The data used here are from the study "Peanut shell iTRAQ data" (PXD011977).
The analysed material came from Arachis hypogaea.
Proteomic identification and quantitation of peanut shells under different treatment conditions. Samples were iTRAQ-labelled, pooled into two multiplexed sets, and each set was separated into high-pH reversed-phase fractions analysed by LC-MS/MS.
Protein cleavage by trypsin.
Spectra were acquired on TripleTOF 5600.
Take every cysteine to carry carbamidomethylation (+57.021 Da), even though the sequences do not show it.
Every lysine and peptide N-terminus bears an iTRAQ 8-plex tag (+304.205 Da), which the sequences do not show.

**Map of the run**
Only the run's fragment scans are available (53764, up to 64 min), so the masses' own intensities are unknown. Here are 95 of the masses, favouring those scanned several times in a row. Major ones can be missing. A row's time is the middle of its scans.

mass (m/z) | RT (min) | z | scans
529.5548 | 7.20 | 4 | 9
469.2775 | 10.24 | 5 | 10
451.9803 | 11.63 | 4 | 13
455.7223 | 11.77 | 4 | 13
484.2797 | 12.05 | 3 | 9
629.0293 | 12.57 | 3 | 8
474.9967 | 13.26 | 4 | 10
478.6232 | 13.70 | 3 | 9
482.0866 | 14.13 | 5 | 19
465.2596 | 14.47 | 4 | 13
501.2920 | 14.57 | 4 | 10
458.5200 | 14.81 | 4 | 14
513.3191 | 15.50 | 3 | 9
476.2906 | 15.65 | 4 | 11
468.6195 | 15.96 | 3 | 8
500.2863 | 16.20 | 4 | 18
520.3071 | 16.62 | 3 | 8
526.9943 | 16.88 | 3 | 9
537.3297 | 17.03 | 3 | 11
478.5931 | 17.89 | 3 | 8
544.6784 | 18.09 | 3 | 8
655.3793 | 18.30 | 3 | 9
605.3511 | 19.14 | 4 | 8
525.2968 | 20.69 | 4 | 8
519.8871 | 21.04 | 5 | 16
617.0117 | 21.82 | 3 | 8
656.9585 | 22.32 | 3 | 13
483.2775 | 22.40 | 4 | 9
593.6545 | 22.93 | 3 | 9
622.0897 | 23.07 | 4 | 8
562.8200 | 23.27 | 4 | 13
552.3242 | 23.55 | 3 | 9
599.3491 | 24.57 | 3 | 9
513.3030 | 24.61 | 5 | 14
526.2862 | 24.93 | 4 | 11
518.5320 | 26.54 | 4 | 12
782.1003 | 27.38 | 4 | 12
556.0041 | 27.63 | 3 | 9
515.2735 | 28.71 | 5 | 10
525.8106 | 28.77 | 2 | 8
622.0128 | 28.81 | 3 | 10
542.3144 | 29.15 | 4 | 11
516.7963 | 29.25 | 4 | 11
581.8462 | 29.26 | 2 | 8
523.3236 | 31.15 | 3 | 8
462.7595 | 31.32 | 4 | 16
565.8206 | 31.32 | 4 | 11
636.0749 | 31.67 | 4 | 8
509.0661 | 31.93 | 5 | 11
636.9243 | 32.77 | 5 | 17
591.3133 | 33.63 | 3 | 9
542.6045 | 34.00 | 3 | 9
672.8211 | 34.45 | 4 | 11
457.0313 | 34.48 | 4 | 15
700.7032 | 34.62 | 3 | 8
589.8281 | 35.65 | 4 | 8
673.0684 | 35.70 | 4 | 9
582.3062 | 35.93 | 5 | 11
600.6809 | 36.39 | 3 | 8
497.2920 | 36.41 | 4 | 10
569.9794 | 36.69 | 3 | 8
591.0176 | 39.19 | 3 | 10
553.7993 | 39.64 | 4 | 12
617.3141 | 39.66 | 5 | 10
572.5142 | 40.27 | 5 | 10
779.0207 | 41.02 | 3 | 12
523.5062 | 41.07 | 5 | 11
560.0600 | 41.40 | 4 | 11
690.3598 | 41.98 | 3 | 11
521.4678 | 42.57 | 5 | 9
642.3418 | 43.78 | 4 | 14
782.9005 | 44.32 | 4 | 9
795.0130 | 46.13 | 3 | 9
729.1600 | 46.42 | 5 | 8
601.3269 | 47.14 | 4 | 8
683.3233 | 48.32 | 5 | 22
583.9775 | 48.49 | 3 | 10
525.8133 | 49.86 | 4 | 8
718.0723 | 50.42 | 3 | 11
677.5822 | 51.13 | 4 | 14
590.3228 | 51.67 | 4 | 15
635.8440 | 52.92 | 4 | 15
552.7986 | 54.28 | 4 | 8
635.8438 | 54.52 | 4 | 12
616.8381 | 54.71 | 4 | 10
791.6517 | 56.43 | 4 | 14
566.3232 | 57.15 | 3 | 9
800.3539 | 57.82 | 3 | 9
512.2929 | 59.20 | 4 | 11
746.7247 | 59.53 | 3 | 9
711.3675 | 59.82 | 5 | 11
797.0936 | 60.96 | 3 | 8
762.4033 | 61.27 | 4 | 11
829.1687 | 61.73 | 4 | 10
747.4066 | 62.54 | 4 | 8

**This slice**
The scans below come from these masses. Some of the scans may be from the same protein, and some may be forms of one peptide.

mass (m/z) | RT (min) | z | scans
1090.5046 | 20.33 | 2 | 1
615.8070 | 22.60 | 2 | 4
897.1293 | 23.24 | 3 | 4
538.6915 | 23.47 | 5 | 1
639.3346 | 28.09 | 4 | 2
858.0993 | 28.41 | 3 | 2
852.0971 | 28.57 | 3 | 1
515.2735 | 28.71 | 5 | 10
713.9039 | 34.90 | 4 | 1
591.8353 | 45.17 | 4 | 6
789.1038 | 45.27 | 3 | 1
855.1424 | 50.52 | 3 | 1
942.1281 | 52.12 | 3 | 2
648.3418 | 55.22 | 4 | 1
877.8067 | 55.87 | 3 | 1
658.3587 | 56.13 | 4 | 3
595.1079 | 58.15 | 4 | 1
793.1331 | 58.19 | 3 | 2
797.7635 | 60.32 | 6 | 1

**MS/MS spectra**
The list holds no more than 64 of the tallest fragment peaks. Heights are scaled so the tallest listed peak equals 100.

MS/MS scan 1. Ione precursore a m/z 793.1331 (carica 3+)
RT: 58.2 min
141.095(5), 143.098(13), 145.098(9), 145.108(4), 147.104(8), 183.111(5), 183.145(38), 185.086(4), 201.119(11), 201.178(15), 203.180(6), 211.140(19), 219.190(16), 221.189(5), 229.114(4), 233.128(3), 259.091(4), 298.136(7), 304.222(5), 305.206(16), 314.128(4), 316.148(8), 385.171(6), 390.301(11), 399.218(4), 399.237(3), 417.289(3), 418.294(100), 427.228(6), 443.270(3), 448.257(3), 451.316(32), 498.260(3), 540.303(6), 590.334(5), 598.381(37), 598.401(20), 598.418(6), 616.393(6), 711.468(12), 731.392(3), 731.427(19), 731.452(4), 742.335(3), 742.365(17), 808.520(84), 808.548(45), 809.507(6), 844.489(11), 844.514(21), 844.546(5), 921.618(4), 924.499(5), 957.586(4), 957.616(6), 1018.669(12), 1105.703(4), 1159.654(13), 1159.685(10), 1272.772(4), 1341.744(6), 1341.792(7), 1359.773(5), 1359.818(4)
Matches: {"LPTN(deam)ILSDLSPIPLFK": "high"}
Protein: Lipoxygenase (Ahy_A09g045482, A0A445BMH6)
Assigned peaks:
141.095(5) [?], 143.098(13) [?], 145.098(9) [?], 145.108(4) [?], 147.104(8) [?], 183.111(5) [?], 183.145(38) [?], 185.086(4) [?], 201.119(11) [?], 201.178(15) [?], 203.180(6) [?], 211.140(19) [?], 219.190(16) [?], 221.189(5) [?], 229.114(4) [?], 233.128(3) [?], 259.091(4) [?], 298.136(7) [?], 304.222(5) [?], 305.206(16) [?], 314.128(4) [?], 316.148(8) [internal LSD], 385.171(6) [?], 390.301(11) [a1], 399.218(4) [?], 399.237(3) [?], 417.289(3) [?], 418.294(100) [b1], 427.228(6) [?], 443.270(3) [?], 448.257(3) [?], 451.316(32) [y1], 498.260(3) [?], 540.303(6) [internal PTN(deam)IL], 590.334(5) [?], 598.381(37) [y2], 598.401(20) [?], 598.418(6) [?], 616.393(6) [b3], 711.468(12) [y3], 731.392(3) [?], 731.427(19) [b4], 731.452(4) [?], 742.335(3) [?], 742.365(17) [?], 808.520(84) [y4], 808.548(45) [?], 809.507(6) [?], 844.489(11) [?], 844.514(21) [b5], 844.546(5) [?], 921.618(4) [y5], 924.499(5) [?], 957.586(4) [b6], 957.616(6) [?], 1018.669(12) [y6], 1105.703(4) [y7], 1159.654(13) [b8], 1159.685(10) [?], 1272.772(4) [?], 1341.744(6) [b10-H2O], 1341.792(7) [?], 1359.773(5) [b10], 1359.818(4) [?]

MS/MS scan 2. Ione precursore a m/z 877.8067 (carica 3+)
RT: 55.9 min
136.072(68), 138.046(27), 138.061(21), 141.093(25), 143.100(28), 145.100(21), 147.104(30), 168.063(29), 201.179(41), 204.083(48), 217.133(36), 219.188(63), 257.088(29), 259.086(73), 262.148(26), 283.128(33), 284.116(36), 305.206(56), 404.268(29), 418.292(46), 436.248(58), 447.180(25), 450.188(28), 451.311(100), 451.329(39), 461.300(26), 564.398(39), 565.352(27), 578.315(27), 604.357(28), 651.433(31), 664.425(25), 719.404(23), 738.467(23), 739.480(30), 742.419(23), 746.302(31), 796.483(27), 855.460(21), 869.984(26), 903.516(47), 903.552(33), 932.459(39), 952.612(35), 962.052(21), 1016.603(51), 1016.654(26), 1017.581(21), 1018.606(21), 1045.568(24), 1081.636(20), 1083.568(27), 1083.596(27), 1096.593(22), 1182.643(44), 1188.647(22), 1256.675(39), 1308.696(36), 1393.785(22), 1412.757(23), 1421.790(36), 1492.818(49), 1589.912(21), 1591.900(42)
Matches: {"MPWLAIPFSDSETISSLK with an M+1 precursor": "high"}
Protein: protein-disulfide reductase (Ahy_B03g062769, A0A444ZVS4)
Assigned peaks:
136.072(68) [?], 138.046(27) [?], 138.061(21) [?], 141.093(25) [?], 143.100(28) [?], 145.100(21) [?], 147.104(30) [?], 168.063(29) [?], 201.179(41) [?], 204.083(48) [?], 217.133(36) [?], 219.188(63) [?], 257.088(29) [?], 259.086(73) [?], 262.148(26) [?], 283.128(33) [?], 284.116(36) [?], 305.206(56) [?], 404.268(29) [?], 418.292(46) [?], 436.248(58) [b1], 447.180(25) [?], 450.188(28) [?], 451.311(100) [y1], 451.329(39) [?], 461.300(26) [?], 564.398(39) [y2], 565.352(27) [?], 578.315(27) [?], 604.357(28) [?], 651.433(31) [y3], 664.425(25) [?], 719.404(23) [?], 738.467(23) [y4], 739.480(30) [?], 742.419(23) [?], 746.302(31) [?], 796.483(27) [?], 855.460(21) [y13-H2O++], 869.984(26) [?], 903.516(47) [b5], 903.552(33) [?], 932.459(39) [?], 952.612(35) [y6], 962.052(21) [?], 1016.603(51) [b6], 1016.654(26) [?], 1017.581(21) [?], 1018.606(21) [?], 1045.568(24) [?], 1081.636(20) [y7], 1083.568(27) [?], 1083.596(27) [?], 1096.593(22) [?], 1182.643(44) [?], 1188.647(22) [?], 1256.675(39) [?], 1308.696(36) [?], 1393.785(22) [?], 1412.757(23) [?], 1421.790(36) [?], 1492.818(49) [?], 1589.912(21) [?], 1591.900(42) [?]

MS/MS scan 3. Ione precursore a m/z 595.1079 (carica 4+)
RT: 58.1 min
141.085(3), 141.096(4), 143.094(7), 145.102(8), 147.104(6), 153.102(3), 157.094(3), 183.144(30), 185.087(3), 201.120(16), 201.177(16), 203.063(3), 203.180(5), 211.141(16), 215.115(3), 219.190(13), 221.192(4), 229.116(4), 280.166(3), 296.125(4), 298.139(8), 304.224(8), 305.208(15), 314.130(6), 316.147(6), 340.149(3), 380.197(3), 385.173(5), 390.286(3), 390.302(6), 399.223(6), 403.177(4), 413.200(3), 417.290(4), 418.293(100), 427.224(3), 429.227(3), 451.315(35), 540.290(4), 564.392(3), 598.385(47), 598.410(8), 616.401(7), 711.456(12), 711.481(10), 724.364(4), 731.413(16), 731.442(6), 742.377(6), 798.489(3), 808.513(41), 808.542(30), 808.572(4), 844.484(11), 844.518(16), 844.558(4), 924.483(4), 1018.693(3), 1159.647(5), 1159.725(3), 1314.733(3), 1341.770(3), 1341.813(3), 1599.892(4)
The same neutral mass as scan 1, at another charge and at about the same time. The peaks in common include that scan's b3, b4, b5, b8, y1, y2, y3 and y4.
Matches: {"LPTN(deam)ILSDLSPIPLFK": "high"}
Protein: Lipoxygenase (Ahy_A09g045482, A0A445BMH6)
Assigned peaks:
141.085(3) [?], 141.096(4) [?], 143.094(7) [?], 145.102(8) [?], 147.104(6) [?], 153.102(3) [?], 157.094(3) [?], 183.144(30) [?], 185.087(3) [?], 201.120(16) [?], 201.177(16) [?], 203.063(3) [?], 203.180(5) [?], 211.141(16) [internal PI], 215.115(3) [?], 219.190(13) [?], 221.192(4) [?], 229.116(4) [internal N(deam)I], 280.166(3) [?], 296.125(4) [?], 298.139(8) [internal LSD-H2O], 304.224(8) [?], 305.208(15) [?], 314.130(6) [?], 316.147(6) [internal LSD], 340.149(3) [?], 380.197(3) [?], 385.173(5) [?], 390.286(3) [?], 390.302(6) [a1], 399.223(6) [?], 403.177(4) [?], 413.200(3) [internal DLSP], 417.290(4) [?], 418.293(100) [b1], 427.224(3) [?], 429.227(3) [?], 451.315(35) [y1], 540.290(4) [?], 564.392(3) [?], 598.385(47) [y2], 598.410(8) [?], 616.401(7) [b3], 711.456(12) [?], 711.481(10) [y3], 724.364(4) [?], 731.413(16) [b4], 731.442(6) [?], 742.377(6) [?], 798.489(3) [?], 808.513(41) [y4], 808.542(30) [?], 808.572(4) [?], 844.484(11) [?], 844.518(16) [b5], 844.558(4) [?], 924.483(4) [?], 1018.693(3) [?], 1159.647(5) [b8], 1159.725(3) [?], 1314.733(3) [?], 1341.770(3) [b10-H2O], 1341.813(3) [?], 1599.892(4) [?]

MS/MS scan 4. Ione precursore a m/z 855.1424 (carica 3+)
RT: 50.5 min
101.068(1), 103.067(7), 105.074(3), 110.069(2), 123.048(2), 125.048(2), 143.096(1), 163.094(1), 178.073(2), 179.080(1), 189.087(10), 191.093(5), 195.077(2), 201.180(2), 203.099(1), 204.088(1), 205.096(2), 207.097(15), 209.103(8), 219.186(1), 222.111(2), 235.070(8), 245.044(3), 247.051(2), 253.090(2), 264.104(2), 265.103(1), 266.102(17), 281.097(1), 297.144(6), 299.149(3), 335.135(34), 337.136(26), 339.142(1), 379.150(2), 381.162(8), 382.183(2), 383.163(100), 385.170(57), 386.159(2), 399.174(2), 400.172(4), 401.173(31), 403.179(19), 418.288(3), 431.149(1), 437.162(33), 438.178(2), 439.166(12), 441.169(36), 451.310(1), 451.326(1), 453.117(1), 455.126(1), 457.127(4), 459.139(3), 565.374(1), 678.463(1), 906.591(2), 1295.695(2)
Matches: {"LFILDHHDPLFPYLSK": "fairly high"}
Protein: Lipoxygenase (Ahy_A09g045482, A0A445BMH6)
Assigned peaks:
101.068(1) [?], 103.067(7) [?], 105.074(3) [?], 110.069(2) [imm. H], 123.048(2) [?], 125.048(2) [?], 143.096(1) [?], 163.094(1) [?], 178.073(2) [?], 179.080(1) [?], 189.087(10) [?], 191.093(5) [?], 195.077(2) [?], 201.180(2) [?], 203.099(1) [?], 204.088(1) [?], 205.096(2) [?], 207.097(15) [?], 209.103(8) [?], 219.186(1) [?], 222.111(2) [?], 235.070(8) [?], 245.044(3) [?], 247.051(2) [?], 253.090(2) [?], 264.104(2) [?], 265.103(1) [?], 266.102(17) [?], 281.097(1) [?], 297.144(6) [?], 299.149(3) [?], 335.135(34) [?], 337.136(26) [?], 339.142(1) [?], 379.150(2) [?], 381.162(8) [?], 382.183(2) [?], 383.163(100) [?], 385.170(57) [?], 386.159(2) [?], 399.174(2) [?], 400.172(4) [?], 401.173(31) [?], 403.179(19) [?], 418.288(3) [?], 431.149(1) [?], 437.162(33) [?], 438.178(2) [?], 439.166(12) [?], 441.169(36) [?], 451.310(1) [?], 451.326(1) [y1], 453.117(1) [?], 455.126(1) [?], 457.127(4) [?], 459.139(3) [?], 565.374(1) [b2], 678.463(1) [b3], 906.591(2) [b5], 1295.695(2) [b8]

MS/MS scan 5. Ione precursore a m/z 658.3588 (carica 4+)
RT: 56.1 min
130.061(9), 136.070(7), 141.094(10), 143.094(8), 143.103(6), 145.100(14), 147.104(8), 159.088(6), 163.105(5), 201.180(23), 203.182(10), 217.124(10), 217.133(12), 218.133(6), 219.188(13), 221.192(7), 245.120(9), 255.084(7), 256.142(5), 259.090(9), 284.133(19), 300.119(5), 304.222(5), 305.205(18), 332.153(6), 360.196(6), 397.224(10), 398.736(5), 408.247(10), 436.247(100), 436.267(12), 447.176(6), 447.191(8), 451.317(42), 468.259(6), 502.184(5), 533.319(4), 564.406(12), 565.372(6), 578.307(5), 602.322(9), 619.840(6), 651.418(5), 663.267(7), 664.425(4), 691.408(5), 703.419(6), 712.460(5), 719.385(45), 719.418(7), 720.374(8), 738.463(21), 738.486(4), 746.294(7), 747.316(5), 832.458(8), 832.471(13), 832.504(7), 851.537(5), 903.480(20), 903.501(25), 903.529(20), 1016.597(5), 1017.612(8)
Matches: {"MPWLAIPFSDSETISSLK": "high"}
Protein: protein-disulfide reductase (Ahy_B03g062769, A0A444ZVS4)
Assigned peaks:
130.061(9) [?], 136.070(7) [?], 141.094(10) [?], 143.094(8) [?], 143.103(6) [?], 145.100(14) [?], 147.104(8) [?], 159.088(6) [?], 163.105(5) [?], 201.180(23) [?], 203.182(10) [?], 217.124(10) [?], 217.133(12) [?], 218.133(6) [?], 219.188(13) [?], 221.192(7) [?], 245.120(9) [?], 255.084(7) [?], 256.142(5) [?], 259.090(9) [?], 284.133(19) [?], 300.119(5) [?], 304.222(5) [?], 305.205(18) [?], 332.153(6) [?], 360.196(6) [?], 397.224(10) [internal PWL], 398.736(5) [?], 408.247(10) [?], 436.247(100) [b1], 436.267(12) [?], 447.176(6) [?], 447.191(8) [?], 451.317(42) [y1], 468.259(6) [internal PWLA], 502.184(5) [?], 533.319(4) [?], 564.406(12) [y2], 565.372(6) [?], 578.307(5) [?], 602.322(9) [?], 619.840(6) [?], 651.418(5) [?], 663.267(7) [?], 664.425(4) [?], 691.408(5) [?], 703.419(6) [?], 712.460(5) [?], 719.385(45) [b3], 719.418(7) [?], 720.374(8) [?], 738.463(21) [y4], 738.486(4) [?], 746.294(7) [?], 747.316(5) [?], 832.458(8) [?], 832.471(13) [b4], 832.504(7) [?], 851.537(5) [y5], 903.480(20) [?], 903.501(25) [b5], 903.529(20) [?], 1016.597(5) [b6], 1017.612(8) [?]

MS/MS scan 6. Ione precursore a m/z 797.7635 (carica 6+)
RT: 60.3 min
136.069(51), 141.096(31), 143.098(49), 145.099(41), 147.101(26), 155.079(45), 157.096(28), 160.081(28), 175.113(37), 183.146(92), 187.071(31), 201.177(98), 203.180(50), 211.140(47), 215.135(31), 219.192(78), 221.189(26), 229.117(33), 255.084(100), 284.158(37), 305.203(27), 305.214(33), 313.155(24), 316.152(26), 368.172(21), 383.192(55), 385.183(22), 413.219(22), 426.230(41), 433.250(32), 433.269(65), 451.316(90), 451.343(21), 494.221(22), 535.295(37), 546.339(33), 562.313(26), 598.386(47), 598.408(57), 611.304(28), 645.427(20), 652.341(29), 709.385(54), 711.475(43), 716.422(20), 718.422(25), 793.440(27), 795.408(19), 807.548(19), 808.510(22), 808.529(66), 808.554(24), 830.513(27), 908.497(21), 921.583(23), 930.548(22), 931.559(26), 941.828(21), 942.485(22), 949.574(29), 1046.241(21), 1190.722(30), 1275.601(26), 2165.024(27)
Relative to scan 3, this peptide measures about 2404.13 Da heavier. Recurring here: scan 3's y1, y2, y3 and y4.
Matches: {"TEFDSFEDVRDLYEGGIKLPTNILSDLSPIPLFK": "low"}
Protein: Lipoxygenase (Ahy_A09g045482, A0A445BMH6), if the peptide is right
Assigned peaks:
136.069(51) [?], 141.096(31) [?], 143.098(49) [?], 145.099(41) [?], 147.101(26) [?], 155.079(45) [?], 157.096(28) [?], 160.081(28) [?], 175.113(37) [?], 183.146(92) [?], 187.071(31) [?], 201.177(98) [?], 203.180(50) [?], 211.140(47) [?], 215.135(31) [?], 219.192(78) [?], 221.189(26) [?], 229.117(33) [?], 255.084(100) [?], 284.158(37) [?], 305.203(27) [?], 305.214(33) [tag ion], 313.155(24) [?], 316.152(26) [?], 368.172(21) [?], 383.192(55) [?], 385.183(22) [?], 413.219(22) [?], 426.230(41) [?], 433.250(32) [?], 433.269(65) [?], 451.316(90) [y1], 451.343(21) [?], 494.221(22) [?], 535.295(37) [b2], 546.339(33) [?], 562.313(26) [?], 598.386(47) [y2], 598.408(57) [?], 611.304(28) [?], 645.427(20) [?], 652.341(29) [?], 709.385(54) [?], 711.475(43) [y3], 716.422(20) [?], 718.422(25) [?], 793.440(27) [?], 795.408(19) [?], 807.548(19) [?], 808.510(22) [?], 808.529(66) [y4], 808.554(24) [?], 830.513(27) [?], 908.497(21) [?], 921.583(23) [?], 930.548(22) [?], 931.559(26) [y14++], 941.828(21) [b19+++], 942.485(22) [?], 949.574(29) [?], 1046.241(21) [?], 1190.722(30) [?], 1275.601(26) [?], 2165.024(27) [b16]

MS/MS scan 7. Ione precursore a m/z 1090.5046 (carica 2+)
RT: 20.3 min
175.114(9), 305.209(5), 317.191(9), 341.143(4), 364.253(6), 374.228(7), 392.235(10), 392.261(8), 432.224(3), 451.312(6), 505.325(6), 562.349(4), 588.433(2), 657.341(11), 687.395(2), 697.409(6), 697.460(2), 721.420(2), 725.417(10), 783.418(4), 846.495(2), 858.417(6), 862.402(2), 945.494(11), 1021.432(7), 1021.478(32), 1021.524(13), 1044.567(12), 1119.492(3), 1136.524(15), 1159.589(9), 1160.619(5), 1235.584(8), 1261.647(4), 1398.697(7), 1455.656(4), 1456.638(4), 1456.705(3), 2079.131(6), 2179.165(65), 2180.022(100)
Matches: not identified

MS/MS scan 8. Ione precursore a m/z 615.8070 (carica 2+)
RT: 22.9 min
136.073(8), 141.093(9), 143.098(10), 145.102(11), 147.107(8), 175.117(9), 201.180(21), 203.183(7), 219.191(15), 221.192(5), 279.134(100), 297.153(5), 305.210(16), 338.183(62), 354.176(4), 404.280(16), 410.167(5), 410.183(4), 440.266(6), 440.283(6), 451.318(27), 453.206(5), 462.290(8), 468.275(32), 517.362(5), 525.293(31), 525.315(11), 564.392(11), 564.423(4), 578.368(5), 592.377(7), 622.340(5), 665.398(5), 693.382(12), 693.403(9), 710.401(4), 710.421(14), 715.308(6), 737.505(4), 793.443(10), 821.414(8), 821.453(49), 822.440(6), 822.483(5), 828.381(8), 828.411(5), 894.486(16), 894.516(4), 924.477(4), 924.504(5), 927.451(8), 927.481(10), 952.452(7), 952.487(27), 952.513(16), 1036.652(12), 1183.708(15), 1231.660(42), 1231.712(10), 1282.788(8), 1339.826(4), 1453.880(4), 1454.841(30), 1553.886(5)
Matches: {"YGPAQMPY": "high"}
Protein: Lipoxygenase (Ahy_A09g045482, A0A445BMH6)
Assigned peaks:
136.073(8) [?], 141.093(9) [?], 143.098(10) [?], 145.102(11) [?], 147.107(8) [?], 175.117(9) [?], 201.180(21) [?], 203.183(7) [?], 219.191(15) [?], 221.192(5) [?], 279.134(100) [y2], 297.153(5) [internal PAQ], 305.210(16) [tag ion], 338.183(62) [?], 354.176(4) [internal GPAQ], 404.280(16) [?], 410.167(5) [y3], 410.183(4) [?], 440.266(6) [?], 440.283(6) [a1], 451.318(27) [?], 453.206(5) [?], 462.290(8) [?], 468.275(32) [b1], 517.362(5) [?], 525.293(31) [b2], 525.315(11) [?], 564.392(11) [?], 564.423(4) [?], 578.368(5) [?], 592.377(7) [?], 622.340(5) [b3], 665.398(5) [?], 693.382(12) [b4], 693.403(9) [?], 710.401(4) [?], 710.421(14) [?], 715.308(6) [?], 737.505(4) [?], 793.443(10) [a5], 821.414(8) [?], 821.453(49) [b5], 822.440(6) [?], 822.483(5) [?], 828.381(8) [?], 828.411(5) [?], 894.486(16) [?], 894.516(4) [?], 924.477(4) [?], 924.504(5) [?], 927.451(8) [?], 927.481(10) [?], 952.452(7) [?], 952.487(27) [b6], 952.513(16) [?], 1036.652(12) [?], 1183.708(15) [?], 1231.660(42) [?], 1231.712(10) [?], 1282.788(8) [?], 1339.826(4) [?], 1453.880(4) [?], 1454.841(30) [?], 1553.886(5) [?]

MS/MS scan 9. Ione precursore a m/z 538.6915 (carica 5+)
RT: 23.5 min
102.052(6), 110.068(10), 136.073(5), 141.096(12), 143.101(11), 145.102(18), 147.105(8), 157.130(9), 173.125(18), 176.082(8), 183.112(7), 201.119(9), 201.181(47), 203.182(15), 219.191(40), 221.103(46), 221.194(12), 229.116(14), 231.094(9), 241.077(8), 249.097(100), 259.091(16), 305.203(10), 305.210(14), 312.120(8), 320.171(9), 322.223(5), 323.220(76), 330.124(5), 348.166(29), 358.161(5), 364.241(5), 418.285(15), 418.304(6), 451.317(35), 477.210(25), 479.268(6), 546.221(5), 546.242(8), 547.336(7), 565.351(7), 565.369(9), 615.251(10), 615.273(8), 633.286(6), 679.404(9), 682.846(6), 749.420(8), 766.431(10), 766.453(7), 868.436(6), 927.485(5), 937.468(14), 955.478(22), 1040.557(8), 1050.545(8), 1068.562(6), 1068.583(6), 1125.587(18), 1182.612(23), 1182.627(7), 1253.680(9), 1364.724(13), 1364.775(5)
Matches: {"Q(-nh3)HVESSLGGVTVEEAISNNK": "very low"}
Protein: Lipoxygenase (Ahy_A09g045482, A0A445BMH6) (or a close relative), if the peptide is right
Assigned peaks:
102.052(6) [?], 110.068(10) [imm. H], 136.073(5) [?], 141.096(12) [?], 143.101(11) [?], 145.102(18) [?], 147.105(8) [?], 157.130(9) [?], 173.125(18) [?], 176.082(8) [?], 183.112(7) [?], 201.119(9) [?], 201.181(47) [?], 203.182(15) [?], 219.191(40) [?], 221.103(46) [?], 221.194(12) [?], 229.116(14) [?], 231.094(9) [?], 241.077(8) [?], 249.097(100) [?], 259.091(16) [?], 305.203(10) [?], 305.210(14) [tag ion], 312.120(8) [?], 320.171(9) [?], 322.223(5) [?], 323.220(76) [?], 330.124(5) [?], 348.166(29) [?], 358.161(5) [internal VEE], 364.241(5) [?], 418.285(15) [?], 418.304(6) [?], 451.317(35) [y1], 477.210(25) [?], 479.268(6) [?], 546.221(5) [?], 546.242(8) [?], 547.336(7) [?], 565.351(7) [?], 565.369(9) [y2], 615.251(10) [?], 615.273(8) [?], 633.286(6) [?], 679.404(9) [y3], 682.846(6) [b11-H2O++], 749.420(8) [y4-NH3], 766.431(10) [y4], 766.453(7) [?], 868.436(6) [b5], 927.485(5) [a6], 937.468(14) [b6-H2O], 955.478(22) [b6], 1040.557(8) [?], 1050.545(8) [b7-H2O], 1068.562(6) [b7], 1068.583(6) [?], 1125.587(18) [b8], 1182.612(23) [b9], 1182.627(7) [?], 1253.680(9) [?], 1364.724(13) [b11-H2O], 1364.775(5) [?]

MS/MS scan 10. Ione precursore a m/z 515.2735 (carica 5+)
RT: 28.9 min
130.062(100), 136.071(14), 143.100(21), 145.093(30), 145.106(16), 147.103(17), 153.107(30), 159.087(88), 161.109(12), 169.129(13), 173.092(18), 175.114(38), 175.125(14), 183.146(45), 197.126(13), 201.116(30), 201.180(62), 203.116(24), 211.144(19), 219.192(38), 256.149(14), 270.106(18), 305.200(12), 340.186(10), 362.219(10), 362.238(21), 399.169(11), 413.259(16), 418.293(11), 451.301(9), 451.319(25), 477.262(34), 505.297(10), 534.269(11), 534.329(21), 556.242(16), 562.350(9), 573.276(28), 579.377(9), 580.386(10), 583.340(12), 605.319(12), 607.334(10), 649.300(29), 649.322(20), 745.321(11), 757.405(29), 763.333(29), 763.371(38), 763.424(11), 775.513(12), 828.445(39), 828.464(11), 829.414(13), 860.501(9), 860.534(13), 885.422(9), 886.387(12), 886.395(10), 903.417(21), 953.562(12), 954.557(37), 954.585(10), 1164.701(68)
Matches: {"GDGDNWTADTAPIEAFKR": "fairly high"}
Protein: Lipoxygenase (Ahy_A09g045482, A0A445BMH6)
Assigned peaks:
130.062(100) [?], 136.071(14) [?], 143.100(21) [?], 145.093(30) [?], 145.106(16) [?], 147.103(17) [?], 153.107(30) [?], 159.087(88) [?], 161.109(12) [?], 169.129(13) [?], 173.092(18) [?], 175.114(38) [?], 175.125(14) [?], 183.146(45) [?], 197.126(13) [?], 201.116(30) [?], 201.180(62) [?], 203.116(24) [?], 211.144(19) [?], 219.192(38) [?], 256.149(14) [?], 270.106(18) [?], 305.200(12) [?], 340.186(10) [?], 362.219(10) [?], 362.238(21) [b1], 399.169(11) [?], 413.259(16) [y4++], 418.293(11) [?], 451.301(9) [?], 451.319(25) [?], 477.262(34) [b2], 505.297(10) [?], 534.269(11) [?], 534.329(21) [y6++], 556.242(16) [?], 562.350(9) [?], 573.276(28) [?], 579.377(9) [?], 580.386(10) [?], 583.340(12) [?], 605.319(12) [?], 607.334(10) [?], 649.300(29) [b4], 649.322(20) [?], 745.321(11) [?], 757.405(29) [?], 763.333(29) [?], 763.371(38) [?], 763.424(11) [?], 775.513(12) [?], 828.445(39) [?], 828.464(11) [?], 829.414(13) [?], 860.501(9) [?], 860.534(13) [?], 885.422(9) [?], 886.387(12) [?], 886.395(10) [?], 903.417(21) [?], 953.562(12) [?], 954.557(37) [y5], 954.585(10) [?], 1164.701(68) [y7]

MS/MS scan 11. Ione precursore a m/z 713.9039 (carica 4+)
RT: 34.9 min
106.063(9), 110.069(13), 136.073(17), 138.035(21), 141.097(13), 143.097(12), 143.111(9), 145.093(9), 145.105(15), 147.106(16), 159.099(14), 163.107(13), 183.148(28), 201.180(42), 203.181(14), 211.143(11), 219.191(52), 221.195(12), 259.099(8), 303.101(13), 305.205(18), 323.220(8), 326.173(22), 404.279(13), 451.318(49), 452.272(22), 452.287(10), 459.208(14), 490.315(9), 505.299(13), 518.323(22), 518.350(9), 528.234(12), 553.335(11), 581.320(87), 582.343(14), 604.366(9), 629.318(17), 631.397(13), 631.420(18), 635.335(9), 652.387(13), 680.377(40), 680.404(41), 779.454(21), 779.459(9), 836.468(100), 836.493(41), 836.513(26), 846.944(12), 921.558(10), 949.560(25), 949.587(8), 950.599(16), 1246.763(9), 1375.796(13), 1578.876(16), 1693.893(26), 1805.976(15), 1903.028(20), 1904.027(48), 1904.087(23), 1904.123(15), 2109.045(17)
Matches: {"FEVVGIPLDSDEESFKK with an M+1 precursor": "high"}
Protein: protein-disulfide reductase (Ahy_B03g062769, A0A444ZVS4)
Assigned peaks:
106.063(9) [?], 110.069(13) [?], 136.073(17) [?], 138.035(21) [?], 141.097(13) [?], 143.097(12) [?], 143.111(9) [?], 145.093(9) [?], 145.105(15) [?], 147.106(16) [?], 159.099(14) [?], 163.107(13) [?], 183.148(28) [?], 201.180(42) [?], 203.181(14) [?], 211.143(11) [?], 219.191(52) [?], 221.195(12) [?], 259.099(8) [?], 303.101(13) [?], 305.205(18) [?], 323.220(8) [?], 326.173(22) [internal PLD], 404.279(13) [?], 451.318(49) [y1], 452.272(22) [?], 452.287(10) [b1], 459.208(14) [?], 490.315(9) [?], 505.299(13) [?], 518.323(22) [?], 518.350(9) [?], 528.234(12) [internal PLDSD], 553.335(11) [a2], 581.320(87) [b2], 582.343(14) [?], 604.366(9) [?], 629.318(17) [?], 631.397(13) [?], 631.420(18) [?], 635.335(9) [?], 652.387(13) [a3], 680.377(40) [?], 680.404(41) [b3], 779.454(21) [?], 779.459(9) [b4], 836.468(100) [?], 836.493(41) [b5], 836.513(26) [?], 846.944(12) [y9++], 921.558(10) [?], 949.560(25) [b6], 949.587(8) [?], 950.599(16) [?], 1246.763(9) [y5], 1375.796(13) [y6], 1578.876(16) [?], 1693.893(26) [?], 1805.976(15) [y10], 1903.028(20) [y11], 1904.027(48) [y11 M+1], 1904.087(23) [?], 1904.123(15) [?], 2109.045(17) [?]

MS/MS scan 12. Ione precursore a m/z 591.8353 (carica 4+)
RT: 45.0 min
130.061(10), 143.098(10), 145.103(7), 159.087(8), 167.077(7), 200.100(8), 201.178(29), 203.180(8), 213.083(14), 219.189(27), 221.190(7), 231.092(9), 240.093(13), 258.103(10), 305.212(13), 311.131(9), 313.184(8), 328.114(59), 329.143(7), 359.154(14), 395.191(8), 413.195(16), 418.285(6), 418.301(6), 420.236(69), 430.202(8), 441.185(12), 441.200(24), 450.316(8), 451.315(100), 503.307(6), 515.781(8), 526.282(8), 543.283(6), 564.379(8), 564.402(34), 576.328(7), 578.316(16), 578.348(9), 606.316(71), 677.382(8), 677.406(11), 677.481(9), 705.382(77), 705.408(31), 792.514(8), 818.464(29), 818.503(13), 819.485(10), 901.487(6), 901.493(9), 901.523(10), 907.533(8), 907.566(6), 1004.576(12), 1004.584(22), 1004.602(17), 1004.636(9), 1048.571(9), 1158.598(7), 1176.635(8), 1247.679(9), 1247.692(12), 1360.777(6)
Matches: {"DWVLTEQALPN(deam)DLLK": "fairly high"}
Protein: Lipoxygenase (Ahy_A09g045482, A0A445BMH6)
Assigned peaks:
130.061(10) [?], 143.098(10) [?], 145.103(7) [?], 159.087(8) [?], 167.077(7) [?], 200.100(8) [?], 201.178(29) [?], 203.180(8) [?], 213.083(14) [?], 219.189(27) [?], 221.190(7) [?], 231.092(9) [?], 240.093(13) [?], 258.103(10) [?], 305.212(13) [tag ion], 311.131(9) [internal EQA-H2O], 313.184(8) [internal QAL], 328.114(59) [internal PN(deam)D], 329.143(7) [internal EQA], 359.154(14) [internal TEQ], 395.191(8) [?], 413.195(16) [?], 418.285(6) [?], 418.301(6) [?], 420.236(69) [b1], 430.202(8) [?], 441.185(12) [?], 441.200(24) [?], 450.316(8) [?], 451.315(100) [y1], 503.307(6) [?], 515.781(8) [?], 526.282(8) [?], 543.283(6) [?], 564.379(8) [?], 564.402(34) [y2], 576.328(7) [?], 578.316(16) [a2], 578.348(9) [?], 606.316(71) [b2], 677.382(8) [a3], 677.406(11) [?], 677.481(9) [y3], 705.382(77) [b3], 705.408(31) [?], 792.514(8) [y4], 818.464(29) [b4], 818.503(13) [?], 819.485(10) [?], 901.487(6) [?], 901.493(9) [?], 901.523(10) [b5-H2O], 907.533(8) [y5], 907.566(6) [?], 1004.576(12) [?], 1004.584(22) [?], 1004.602(17) [y6], 1004.636(9) [?], 1048.571(9) [b6], 1158.598(7) [b7-H2O], 1176.635(8) [b7], 1247.679(9) [b8], 1247.692(12) [?], 1360.777(6) [?]

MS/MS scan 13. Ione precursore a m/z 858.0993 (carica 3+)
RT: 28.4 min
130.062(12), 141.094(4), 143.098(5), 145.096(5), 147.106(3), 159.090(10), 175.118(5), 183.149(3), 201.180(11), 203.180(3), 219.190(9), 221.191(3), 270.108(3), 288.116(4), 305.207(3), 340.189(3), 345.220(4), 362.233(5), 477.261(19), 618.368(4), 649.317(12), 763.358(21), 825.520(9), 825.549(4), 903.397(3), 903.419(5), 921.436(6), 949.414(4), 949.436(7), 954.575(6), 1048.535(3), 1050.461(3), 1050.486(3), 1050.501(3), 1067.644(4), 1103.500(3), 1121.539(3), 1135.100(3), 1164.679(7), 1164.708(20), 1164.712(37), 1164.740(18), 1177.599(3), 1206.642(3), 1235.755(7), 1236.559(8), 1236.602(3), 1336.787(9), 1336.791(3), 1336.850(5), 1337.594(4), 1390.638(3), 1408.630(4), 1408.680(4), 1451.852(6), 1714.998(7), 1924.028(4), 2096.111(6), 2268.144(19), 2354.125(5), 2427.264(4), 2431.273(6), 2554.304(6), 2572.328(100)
Same neutral mass as scan 10, in a different charge state. Shared peaks include that scan's b1, b2, y5 and y7.
Matches: {"GDGDNWTADTAPIEAFKR": "high"}
Protein: Lipoxygenase (Ahy_A09g045482, A0A445BMH6)
Assigned peaks:
130.062(12) [?], 141.094(4) [?], 143.098(5) [?], 145.096(5) [?], 147.106(3) [?], 159.090(10) [imm. W], 175.118(5) [y1], 183.149(3) [?], 201.180(11) [?], 203.180(3) [?], 219.190(9) [?], 221.191(3) [?], 270.108(3) [?], 288.116(4) [?], 305.207(3) [?], 340.189(3) [internal PIE], 345.220(4) [?], 362.233(5) [b1], 477.261(19) [b2], 618.368(4) [y8++], 649.317(12) [b4], 763.358(21) [b5], 825.520(9) [y4], 825.549(4) [?], 903.397(3) [?], 903.419(5) [?], 921.436(6) [a6], 949.414(4) [?], 949.436(7) [b6], 954.575(6) [y5], 1048.535(3) [y16++], 1050.461(3) [?], 1050.486(3) [b7], 1050.501(3) [?], 1067.644(4) [y6], 1103.500(3) [b8-H2O], 1121.539(3) [?], 1135.100(3) [?], 1164.679(7) [?], 1164.708(20) [y7], 1164.712(37) [?], 1164.740(18) [?], 1177.599(3) [?], 1206.642(3) [?], 1235.755(7) [y8], 1236.559(8) [b9], 1236.602(3) [?], 1336.787(9) [y9], 1336.791(3) [?], 1336.850(5) [?], 1337.594(4) [b10], 1390.638(3) [b11-H2O], 1408.630(4) [b11], 1408.680(4) [?], 1451.852(6) [?], 1714.998(7) [?], 1924.028(4) [y14], 2096.111(6) [y16], 2268.144(19) [?], 2354.125(5) [?], 2427.264(4) [?], 2431.273(6) [?], 2554.304(6) [?], 2572.328(100) [parent]

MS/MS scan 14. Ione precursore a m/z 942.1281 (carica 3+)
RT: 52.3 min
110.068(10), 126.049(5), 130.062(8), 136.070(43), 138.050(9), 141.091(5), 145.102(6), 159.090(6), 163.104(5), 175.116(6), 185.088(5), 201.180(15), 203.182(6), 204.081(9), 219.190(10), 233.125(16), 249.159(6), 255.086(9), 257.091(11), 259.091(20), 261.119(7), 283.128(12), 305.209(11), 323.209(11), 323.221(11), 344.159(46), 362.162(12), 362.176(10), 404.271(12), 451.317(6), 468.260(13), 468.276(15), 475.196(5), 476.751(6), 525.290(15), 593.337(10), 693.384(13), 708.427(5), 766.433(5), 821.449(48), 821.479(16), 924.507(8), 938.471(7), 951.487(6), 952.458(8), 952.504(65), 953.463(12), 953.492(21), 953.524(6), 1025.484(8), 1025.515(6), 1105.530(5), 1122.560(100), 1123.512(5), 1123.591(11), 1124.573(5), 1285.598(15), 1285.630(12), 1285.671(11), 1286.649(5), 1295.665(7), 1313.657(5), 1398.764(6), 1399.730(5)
Against scan 8, this peptide measures about 1593.76 Da heavier. Shared peaks include scan 8's b1, b2, b4, b5 and b6.
Matches: {"YGPAQMPYTLLYPSSEEGLTFR": "high"}
Protein: Lipoxygenase (Ahy_A09g045482, A0A445BMH6)
Assigned peaks:
110.068(10) [?], 126.049(5) [?], 130.062(8) [?], 136.070(43) [?], 138.050(9) [?], 141.091(5) [?], 145.102(6) [?], 159.090(6) [?], 163.104(5) [?], 175.116(6) [y1], 185.088(5) [?], 201.180(15) [?], 203.182(6) [?], 204.081(9) [?], 219.190(10) [?], 233.125(16) [?], 249.159(6) [?], 255.086(9) [?], 257.091(11) [?], 259.091(20) [?], 261.119(7) [?], 283.128(12) [?], 305.209(11) [tag ion], 323.209(11) [?], 323.221(11) [?], 344.159(46) [?], 362.162(12) [?], 362.176(10) [?], 404.271(12) [?], 451.317(6) [?], 468.260(13) [?], 468.276(15) [b1], 475.196(5) [?], 476.751(6) [?], 525.290(15) [b2], 593.337(10) [y5], 693.384(13) [b4], 708.427(5) [?], 766.433(5) [?], 821.449(48) [b5], 821.479(16) [?], 924.507(8) [?], 938.471(7) [y8], 951.487(6) [?], 952.458(8) [?], 952.504(65) [b6], 953.463(12) [?], 953.492(21) [?], 953.524(6) [?], 1025.484(8) [y9], 1025.515(6) [?], 1105.530(5) [y10-NH3], 1122.560(100) [y10], 1123.512(5) [?], 1123.591(11) [?], 1124.573(5) [?], 1285.598(15) [y11], 1285.630(12) [?], 1285.671(11) [?], 1286.649(5) [?], 1295.665(7) [b9-H2O], 1313.657(5) [b9], 1398.764(6) [?], 1399.730(5) [?]

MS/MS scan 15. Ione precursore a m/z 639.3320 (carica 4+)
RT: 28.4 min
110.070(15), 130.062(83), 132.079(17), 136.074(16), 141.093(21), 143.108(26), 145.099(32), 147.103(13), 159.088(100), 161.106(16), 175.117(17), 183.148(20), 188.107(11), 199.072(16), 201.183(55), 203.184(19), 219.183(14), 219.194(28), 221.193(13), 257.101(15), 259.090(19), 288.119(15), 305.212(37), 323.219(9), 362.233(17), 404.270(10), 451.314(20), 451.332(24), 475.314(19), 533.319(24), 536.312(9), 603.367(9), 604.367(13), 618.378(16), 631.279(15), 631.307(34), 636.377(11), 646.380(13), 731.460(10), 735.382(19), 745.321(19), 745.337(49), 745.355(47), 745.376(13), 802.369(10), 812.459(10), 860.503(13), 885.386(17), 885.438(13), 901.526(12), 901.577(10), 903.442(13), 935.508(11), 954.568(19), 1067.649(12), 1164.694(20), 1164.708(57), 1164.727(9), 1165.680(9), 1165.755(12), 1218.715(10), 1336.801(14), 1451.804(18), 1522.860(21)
Matches: {"GD(-h2o)GDNWTADTAPIEAFKR": "low", "GDGD(-h2o)NWTADTAPIEAFKR": "low"}
Protein: Lipoxygenase (Ahy_A09g045482, A0A445BMH6)
Assigned peaks (best match):
110.070(15) [?], 130.062(83) [?], 132.079(17) [?], 136.074(16) [?], 141.093(21) [?], 143.108(26) [?], 145.099(32) [?], 147.103(13) [?], 159.088(100) [?], 161.106(16) [?], 175.117(17) [y1], 183.148(20) [?], 188.107(11) [?], 199.072(16) [?], 201.183(55) [?], 203.184(19) [?], 219.183(14) [?], 219.194(28) [?], 221.193(13) [?], 257.101(15) [?], 259.090(19) [?], 288.119(15) [internal TAD], 305.212(37) [tag ion], 323.219(9) [?], 362.233(17) [b1], 404.270(10) [?], 451.314(20) [?], 451.332(24) [?], 475.314(19) [?], 533.319(24) [?], 536.312(9) [?], 603.367(9) [?], 604.367(13) [?], 618.378(16) [y8++], 631.279(15) [?], 631.307(34) [b4], 636.377(11) [?], 646.380(13) [?], 731.460(10) [?], 735.382(19) [?], 745.321(19) [?], 745.337(49) [b5], 745.355(47) [?], 745.376(13) [?], 802.369(10) [?], 812.459(10) [y12++], 860.503(13) [?], 885.386(17) [?], 885.438(13) [?], 901.526(12) [?], 901.577(10) [?], 903.442(13) [?], 935.508(11) [?], 954.568(19) [y5], 1067.649(12) [y6], 1164.694(20) [?], 1164.708(57) [y7], 1164.727(9) [?], 1165.680(9) [?], 1165.755(12) [?], 1218.715(10) [y8-NH3], 1336.801(14) [y9], 1451.804(18) [y10], 1522.860(21) [y11]

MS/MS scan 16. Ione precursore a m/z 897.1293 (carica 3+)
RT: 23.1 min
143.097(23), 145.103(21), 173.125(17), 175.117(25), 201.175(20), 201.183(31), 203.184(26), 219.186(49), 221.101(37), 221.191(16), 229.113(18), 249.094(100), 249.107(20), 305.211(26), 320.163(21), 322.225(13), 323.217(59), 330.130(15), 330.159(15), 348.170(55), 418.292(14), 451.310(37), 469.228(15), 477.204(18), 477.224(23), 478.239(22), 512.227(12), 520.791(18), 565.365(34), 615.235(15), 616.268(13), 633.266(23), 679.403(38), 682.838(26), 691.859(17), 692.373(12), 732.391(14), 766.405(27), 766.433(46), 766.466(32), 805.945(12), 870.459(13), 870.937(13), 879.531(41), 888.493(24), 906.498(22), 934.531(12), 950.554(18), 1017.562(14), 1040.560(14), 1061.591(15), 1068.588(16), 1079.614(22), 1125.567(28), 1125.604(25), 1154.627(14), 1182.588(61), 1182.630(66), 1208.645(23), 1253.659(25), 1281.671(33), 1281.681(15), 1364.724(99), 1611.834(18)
Matches: {"Q(-nh3)HVESSLGGVTVEEAISNNK": "medium"}
Protein: Lipoxygenase (Ahy_A09g045482, A0A445BMH6) (or a close relative), if the peptide is right
Assigned peaks:
143.097(23) [?], 145.103(21) [?], 173.125(17) [?], 175.117(25) [?], 201.175(20) [?], 201.183(31) [?], 203.184(26) [?], 219.186(49) [?], 221.101(37) [?], 221.191(16) [?], 229.113(18) [?], 249.094(100) [?], 249.107(20) [?], 305.211(26) [tag ion], 320.163(21) [?], 322.225(13) [?], 323.217(59) [?], 330.130(15) [internal EEA], 330.159(15) [?], 348.170(55) [?], 418.292(14) [?], 451.310(37) [y1], 469.228(15) [?], 477.204(18) [?], 477.224(23) [?], 478.239(22) [b6++], 512.227(12) [?], 520.791(18) [?], 565.365(34) [y2], 615.235(15) [?], 616.268(13) [?], 633.266(23) [?], 679.403(38) [y3], 682.838(26) [?], 691.859(17) [b11++], 692.373(12) [?], 732.391(14) [b12-H2O++], 766.405(27) [?], 766.433(46) [y4], 766.466(32) [?], 805.945(12) [?], 870.459(13) [?], 870.937(13) [?], 879.531(41) [y5], 888.493(24) [?], 906.498(22) [?], 934.531(12) [?], 950.554(18) [y6], 1017.562(14) [?], 1040.560(14) [?], 1061.591(15) [y7-H2O], 1068.588(16) [?], 1079.614(22) [y7], 1125.567(28) [b8], 1125.604(25) [?], 1154.627(14) [?], 1182.588(61) [b9], 1182.630(66) [?], 1208.645(23) [y8], 1253.659(25) [?], 1281.671(33) [b10], 1281.681(15) [?], 1364.724(99) [b11-H2O], 1611.834(18) [?]

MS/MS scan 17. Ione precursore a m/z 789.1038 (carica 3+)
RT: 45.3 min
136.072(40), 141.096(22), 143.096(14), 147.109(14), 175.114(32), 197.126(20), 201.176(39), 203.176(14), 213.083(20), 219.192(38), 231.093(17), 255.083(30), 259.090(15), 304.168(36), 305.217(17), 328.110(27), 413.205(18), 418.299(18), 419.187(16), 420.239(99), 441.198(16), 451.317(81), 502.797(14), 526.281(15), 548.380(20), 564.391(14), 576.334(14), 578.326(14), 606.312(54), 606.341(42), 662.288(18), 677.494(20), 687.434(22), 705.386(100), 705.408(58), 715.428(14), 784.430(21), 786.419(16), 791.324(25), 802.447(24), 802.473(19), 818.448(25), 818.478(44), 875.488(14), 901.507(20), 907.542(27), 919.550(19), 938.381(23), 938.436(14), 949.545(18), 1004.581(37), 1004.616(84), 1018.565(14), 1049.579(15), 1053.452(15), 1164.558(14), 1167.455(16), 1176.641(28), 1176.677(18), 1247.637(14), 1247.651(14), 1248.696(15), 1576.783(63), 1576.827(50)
Matches: {"DWVLTEQALPN(deam)DLLK with an M+1 precursor": "fairly high"}
Protein: Lipoxygenase (Ahy_A09g045482, A0A445BMH6)
Assigned peaks:
136.072(40) [?], 141.096(22) [?], 143.096(14) [?], 147.109(14) [?], 175.114(32) [?], 197.126(20) [?], 201.176(39) [?], 203.176(14) [?], 213.083(20) [?], 219.192(38) [?], 231.093(17) [?], 255.083(30) [?], 259.090(15) [?], 304.168(36) [?], 305.217(17) [?], 328.110(27) [?], 413.205(18) [?], 418.299(18) [?], 419.187(16) [?], 420.239(99) [b1], 441.198(16) [internal LPN(deam)D], 451.317(81) [y1], 502.797(14) [y6++], 526.281(15) [?], 548.380(20) [?], 564.391(14) [y2], 576.334(14) [?], 578.326(14) [a2], 606.312(54) [b2], 606.341(42) [?], 662.288(18) [?], 677.494(20) [y3], 687.434(22) [?], 705.386(100) [b3], 705.408(58) [?], 715.428(14) [?], 784.430(21) [?], 786.419(16) [?], 791.324(25) [?], 802.447(24) [?], 802.473(19) [?], 818.448(25) [?], 818.478(44) [b4], 875.488(14) [?], 901.507(20) [b5-H2O], 907.542(27) [y5], 919.550(19) [?], 938.381(23) [?], 938.436(14) [?], 949.545(18) [?], 1004.581(37) [y6], 1004.616(84) [?], 1018.565(14) [?], 1049.579(15) [?], 1053.452(15) [?], 1164.558(14) [?], 1167.455(16) [?], 1176.641(28) [b7], 1176.677(18) [?], 1247.637(14) [?], 1247.651(14) [b8], 1248.696(15) [?], 1576.783(63) [?], 1576.827(50) [?]

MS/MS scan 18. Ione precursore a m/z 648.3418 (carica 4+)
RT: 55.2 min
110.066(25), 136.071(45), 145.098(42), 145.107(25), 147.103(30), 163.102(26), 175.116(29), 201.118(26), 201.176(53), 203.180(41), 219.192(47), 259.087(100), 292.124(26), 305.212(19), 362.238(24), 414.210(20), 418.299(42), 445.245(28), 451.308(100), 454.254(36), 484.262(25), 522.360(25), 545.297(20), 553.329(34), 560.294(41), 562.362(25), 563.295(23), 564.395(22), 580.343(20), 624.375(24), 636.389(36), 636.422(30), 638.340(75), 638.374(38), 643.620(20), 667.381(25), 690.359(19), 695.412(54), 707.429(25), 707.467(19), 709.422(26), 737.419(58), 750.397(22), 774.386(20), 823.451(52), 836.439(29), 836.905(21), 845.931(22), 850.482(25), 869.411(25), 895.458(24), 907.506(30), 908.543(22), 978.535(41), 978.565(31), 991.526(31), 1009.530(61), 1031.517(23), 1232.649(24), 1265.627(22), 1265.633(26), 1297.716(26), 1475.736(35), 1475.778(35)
Matches: {"GFEVIGALAYGAGADAQAAVHAAR": "high"}
Protein: Probable Ufm1-specific protease (Ahy_B03g068682, A0A445AAH2)
Assigned peaks:
110.066(25) [?], 136.071(45) [?], 145.098(42) [?], 145.107(25) [?], 147.103(30) [?], 163.102(26) [?], 175.116(29) [y1], 201.118(26) [?], 201.176(53) [?], 203.180(41) [?], 219.192(47) [?], 259.087(100) [?], 292.124(26) [?], 305.212(19) [tag ion], 362.238(24) [b1], 414.210(20) [?], 418.299(42) [?], 445.245(28) [?], 451.308(100) [?], 454.254(36) [y4], 484.262(25) [?], 522.360(25) [?], 545.297(20) [?], 553.329(34) [y5], 560.294(41) [y12-H2O++], 562.362(25) [?], 563.295(23) [?], 564.395(22) [?], 580.343(20) [?], 624.375(24) [?], 636.389(36) [?], 636.422(30) [?], 638.340(75) [b3], 638.374(38) [?], 643.620(20) [?], 667.381(25) [?], 690.359(19) [?], 695.412(54) [?], 707.429(25) [?], 707.467(19) [?], 709.422(26) [a4], 737.419(58) [b4], 750.397(22) [?], 774.386(20) [?], 823.451(52) [y8], 836.439(29) [?], 836.905(21) [?], 845.931(22) [?], 850.482(25) [b5], 869.411(25) [?], 895.458(24) [?], 907.506(30) [b6], 908.543(22) [?], 978.535(41) [?], 978.565(31) [b7], 991.526(31) [y10-H2O], 1009.530(61) [y10], 1031.517(23) [?], 1232.649(24) [?], 1265.627(22) [?], 1265.633(26) [y14], 1297.716(26) [?], 1475.736(35) [?], 1475.778(35) [?]

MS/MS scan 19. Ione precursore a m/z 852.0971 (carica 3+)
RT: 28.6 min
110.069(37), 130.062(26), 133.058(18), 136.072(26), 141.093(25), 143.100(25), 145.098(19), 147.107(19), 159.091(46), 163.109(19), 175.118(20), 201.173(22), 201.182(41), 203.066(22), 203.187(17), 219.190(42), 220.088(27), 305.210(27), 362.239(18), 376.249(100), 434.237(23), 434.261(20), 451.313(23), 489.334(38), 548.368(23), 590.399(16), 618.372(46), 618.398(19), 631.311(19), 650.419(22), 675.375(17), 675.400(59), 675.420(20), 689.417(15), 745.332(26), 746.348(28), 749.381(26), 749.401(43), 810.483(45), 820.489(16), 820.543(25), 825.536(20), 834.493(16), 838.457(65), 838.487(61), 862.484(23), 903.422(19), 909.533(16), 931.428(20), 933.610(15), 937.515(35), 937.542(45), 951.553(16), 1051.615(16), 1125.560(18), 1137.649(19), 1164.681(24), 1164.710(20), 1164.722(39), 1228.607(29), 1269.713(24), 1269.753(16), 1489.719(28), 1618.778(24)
Matches: {"GD(-h2o)GDNWTADTAPIEAFKR": "very low", "GDGD(-h2o)NWTADTAPIEAFKR": "very low"}
Protein: Lipoxygenase (Ahy_A09g045482, A0A445BMH6), if the peptide is right
Assigned peaks (best match):
110.069(37) [?], 130.062(26) [?], 133.058(18) [?], 136.072(26) [?], 141.093(25) [?], 143.100(25) [?], 145.098(19) [?], 147.107(19) [?], 159.091(46) [imm. W], 163.109(19) [?], 175.118(20) [y1], 201.173(22) [?], 201.182(41) [?], 203.066(22) [?], 203.187(17) [?], 219.190(42) [?], 220.088(27) [?], 305.210(27) [?], 362.239(18) [b1], 376.249(100) [?], 434.237(23) [?], 434.261(20) [?], 451.313(23) [?], 489.334(38) [?], 548.368(23) [?], 590.399(16) [y2-NH3], 618.372(46) [y8++], 618.398(19) [?], 631.311(19) [b4], 650.419(22) [?], 675.375(17) [?], 675.400(59) [?], 675.420(20) [?], 689.417(15) [?], 745.332(26) [b5], 746.348(28) [?], 749.381(26) [?], 749.401(43) [?], 810.483(45) [?], 820.489(16) [?], 820.543(25) [?], 825.536(20) [y4], 834.493(16) [?], 838.457(65) [?], 838.487(61) [?], 862.484(23) [?], 903.422(19) [?], 909.533(16) [?], 931.428(20) [b6], 933.610(15) [?], 937.515(35) [?], 937.542(45) [y5-NH3], 951.553(16) [?], 1051.615(16) [?], 1125.560(18) [?], 1137.649(19) [?], 1164.681(24) [?], 1164.710(20) [y7], 1164.722(39) [?], 1228.607(29) [?], 1269.713(24) [?], 1269.753(16) [?], 1489.719(28) [?], 1618.778(24) [?]

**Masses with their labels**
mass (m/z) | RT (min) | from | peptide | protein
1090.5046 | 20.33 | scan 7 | unknown | -
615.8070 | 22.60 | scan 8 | YGPAQMPY | Lipoxygenase (A0A445BMH6)
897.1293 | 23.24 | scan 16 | Q(-nh3)HVESSLGGVTVEEAISNNK (uncertain) | Lipoxygenase (A0A445BMH6) (or a close relative), if the peptide is right
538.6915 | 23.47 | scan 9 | Q(-nh3)HVESSLGGVTVEEAISNNK (only a guess) | Lipoxygenase (A0A445BMH6) (or a close relative), if the peptide is right
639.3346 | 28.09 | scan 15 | GD(-h2o)GDNWTADTAPIEAFKR (site uncertain) | Lipoxygenase (A0A445BMH6)
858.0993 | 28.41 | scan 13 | GDGDNWTADTAPIEAFKR | Lipoxygenase (A0A445BMH6)
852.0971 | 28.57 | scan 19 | GD(-h2o)GDNWTADTAPIEAFKR (only a guess) | Lipoxygenase (A0A445BMH6), if the peptide is right
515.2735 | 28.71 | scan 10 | GDGDNWTADTAPIEAFKR | Lipoxygenase (A0A445BMH6)
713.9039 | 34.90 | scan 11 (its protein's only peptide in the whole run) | FEVVGIPLDSDEESFKK with an M+1 precursor | protein-disulfide reductase (A0A444ZVS4) (rests on one peptide)
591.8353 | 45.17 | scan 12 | DWVLTEQALPN(deam)DLLK | Lipoxygenase (A0A445BMH6)
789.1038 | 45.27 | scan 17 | DWVLTEQALPN(deam)DLLK with an M+1 precursor | Lipoxygenase (A0A445BMH6)
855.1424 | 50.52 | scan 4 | LFILDHHDPLFPYLSK | Lipoxygenase (A0A445BMH6)
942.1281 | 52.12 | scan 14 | YGPAQMPYTLLYPSSEEGLTFR | Lipoxygenase (A0A445BMH6)
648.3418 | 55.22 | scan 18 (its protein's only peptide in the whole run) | GFEVIGALAYGAGADAQAAVHAAR | Probable Ufm1-specific protease (A0A445AAH2) (rests on one peptide)
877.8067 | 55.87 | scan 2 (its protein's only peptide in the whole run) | MPWLAIPFSDSETISSLK with an M+1 precursor | protein-disulfide reductase (A0A444ZVS4) (rests on one peptide)
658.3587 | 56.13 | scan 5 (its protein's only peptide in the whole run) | MPWLAIPFSDSETISSLK | protein-disulfide reductase (A0A444ZVS4) (rests on one peptide)
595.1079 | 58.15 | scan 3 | LPTN(deam)ILSDLSPIPLFK | Lipoxygenase (A0A445BMH6)
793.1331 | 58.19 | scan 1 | LPTN(deam)ILSDLSPIPLFK | Lipoxygenase (A0A445BMH6)
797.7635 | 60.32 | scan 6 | TEFDSFEDVRDLYEGGIKLPTNILSDLSPIPLFK (uncertain) | Lipoxygenase (A0A445BMH6), if the peptide is right

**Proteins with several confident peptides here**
- Scans 1, 3, 4, 8, 10, 12, 13, 14, 15 and 17: 6 peptides of Lipoxygenase (Ahy_A09g045482, A0A445BMH6). These scans cover residues 326-341, 433-448, 601-615, 796-813 and 838-859 of its 867 residues. Scans 6, 9, 16 and 19 may belong here too.
- Scans 2, 5 and 11: 2 peptides of protein-disulfide reductase (Ahy_B03g062769, A0A444ZVS4). These scans cover residues 93-110 and 233-249 of its 569 residues.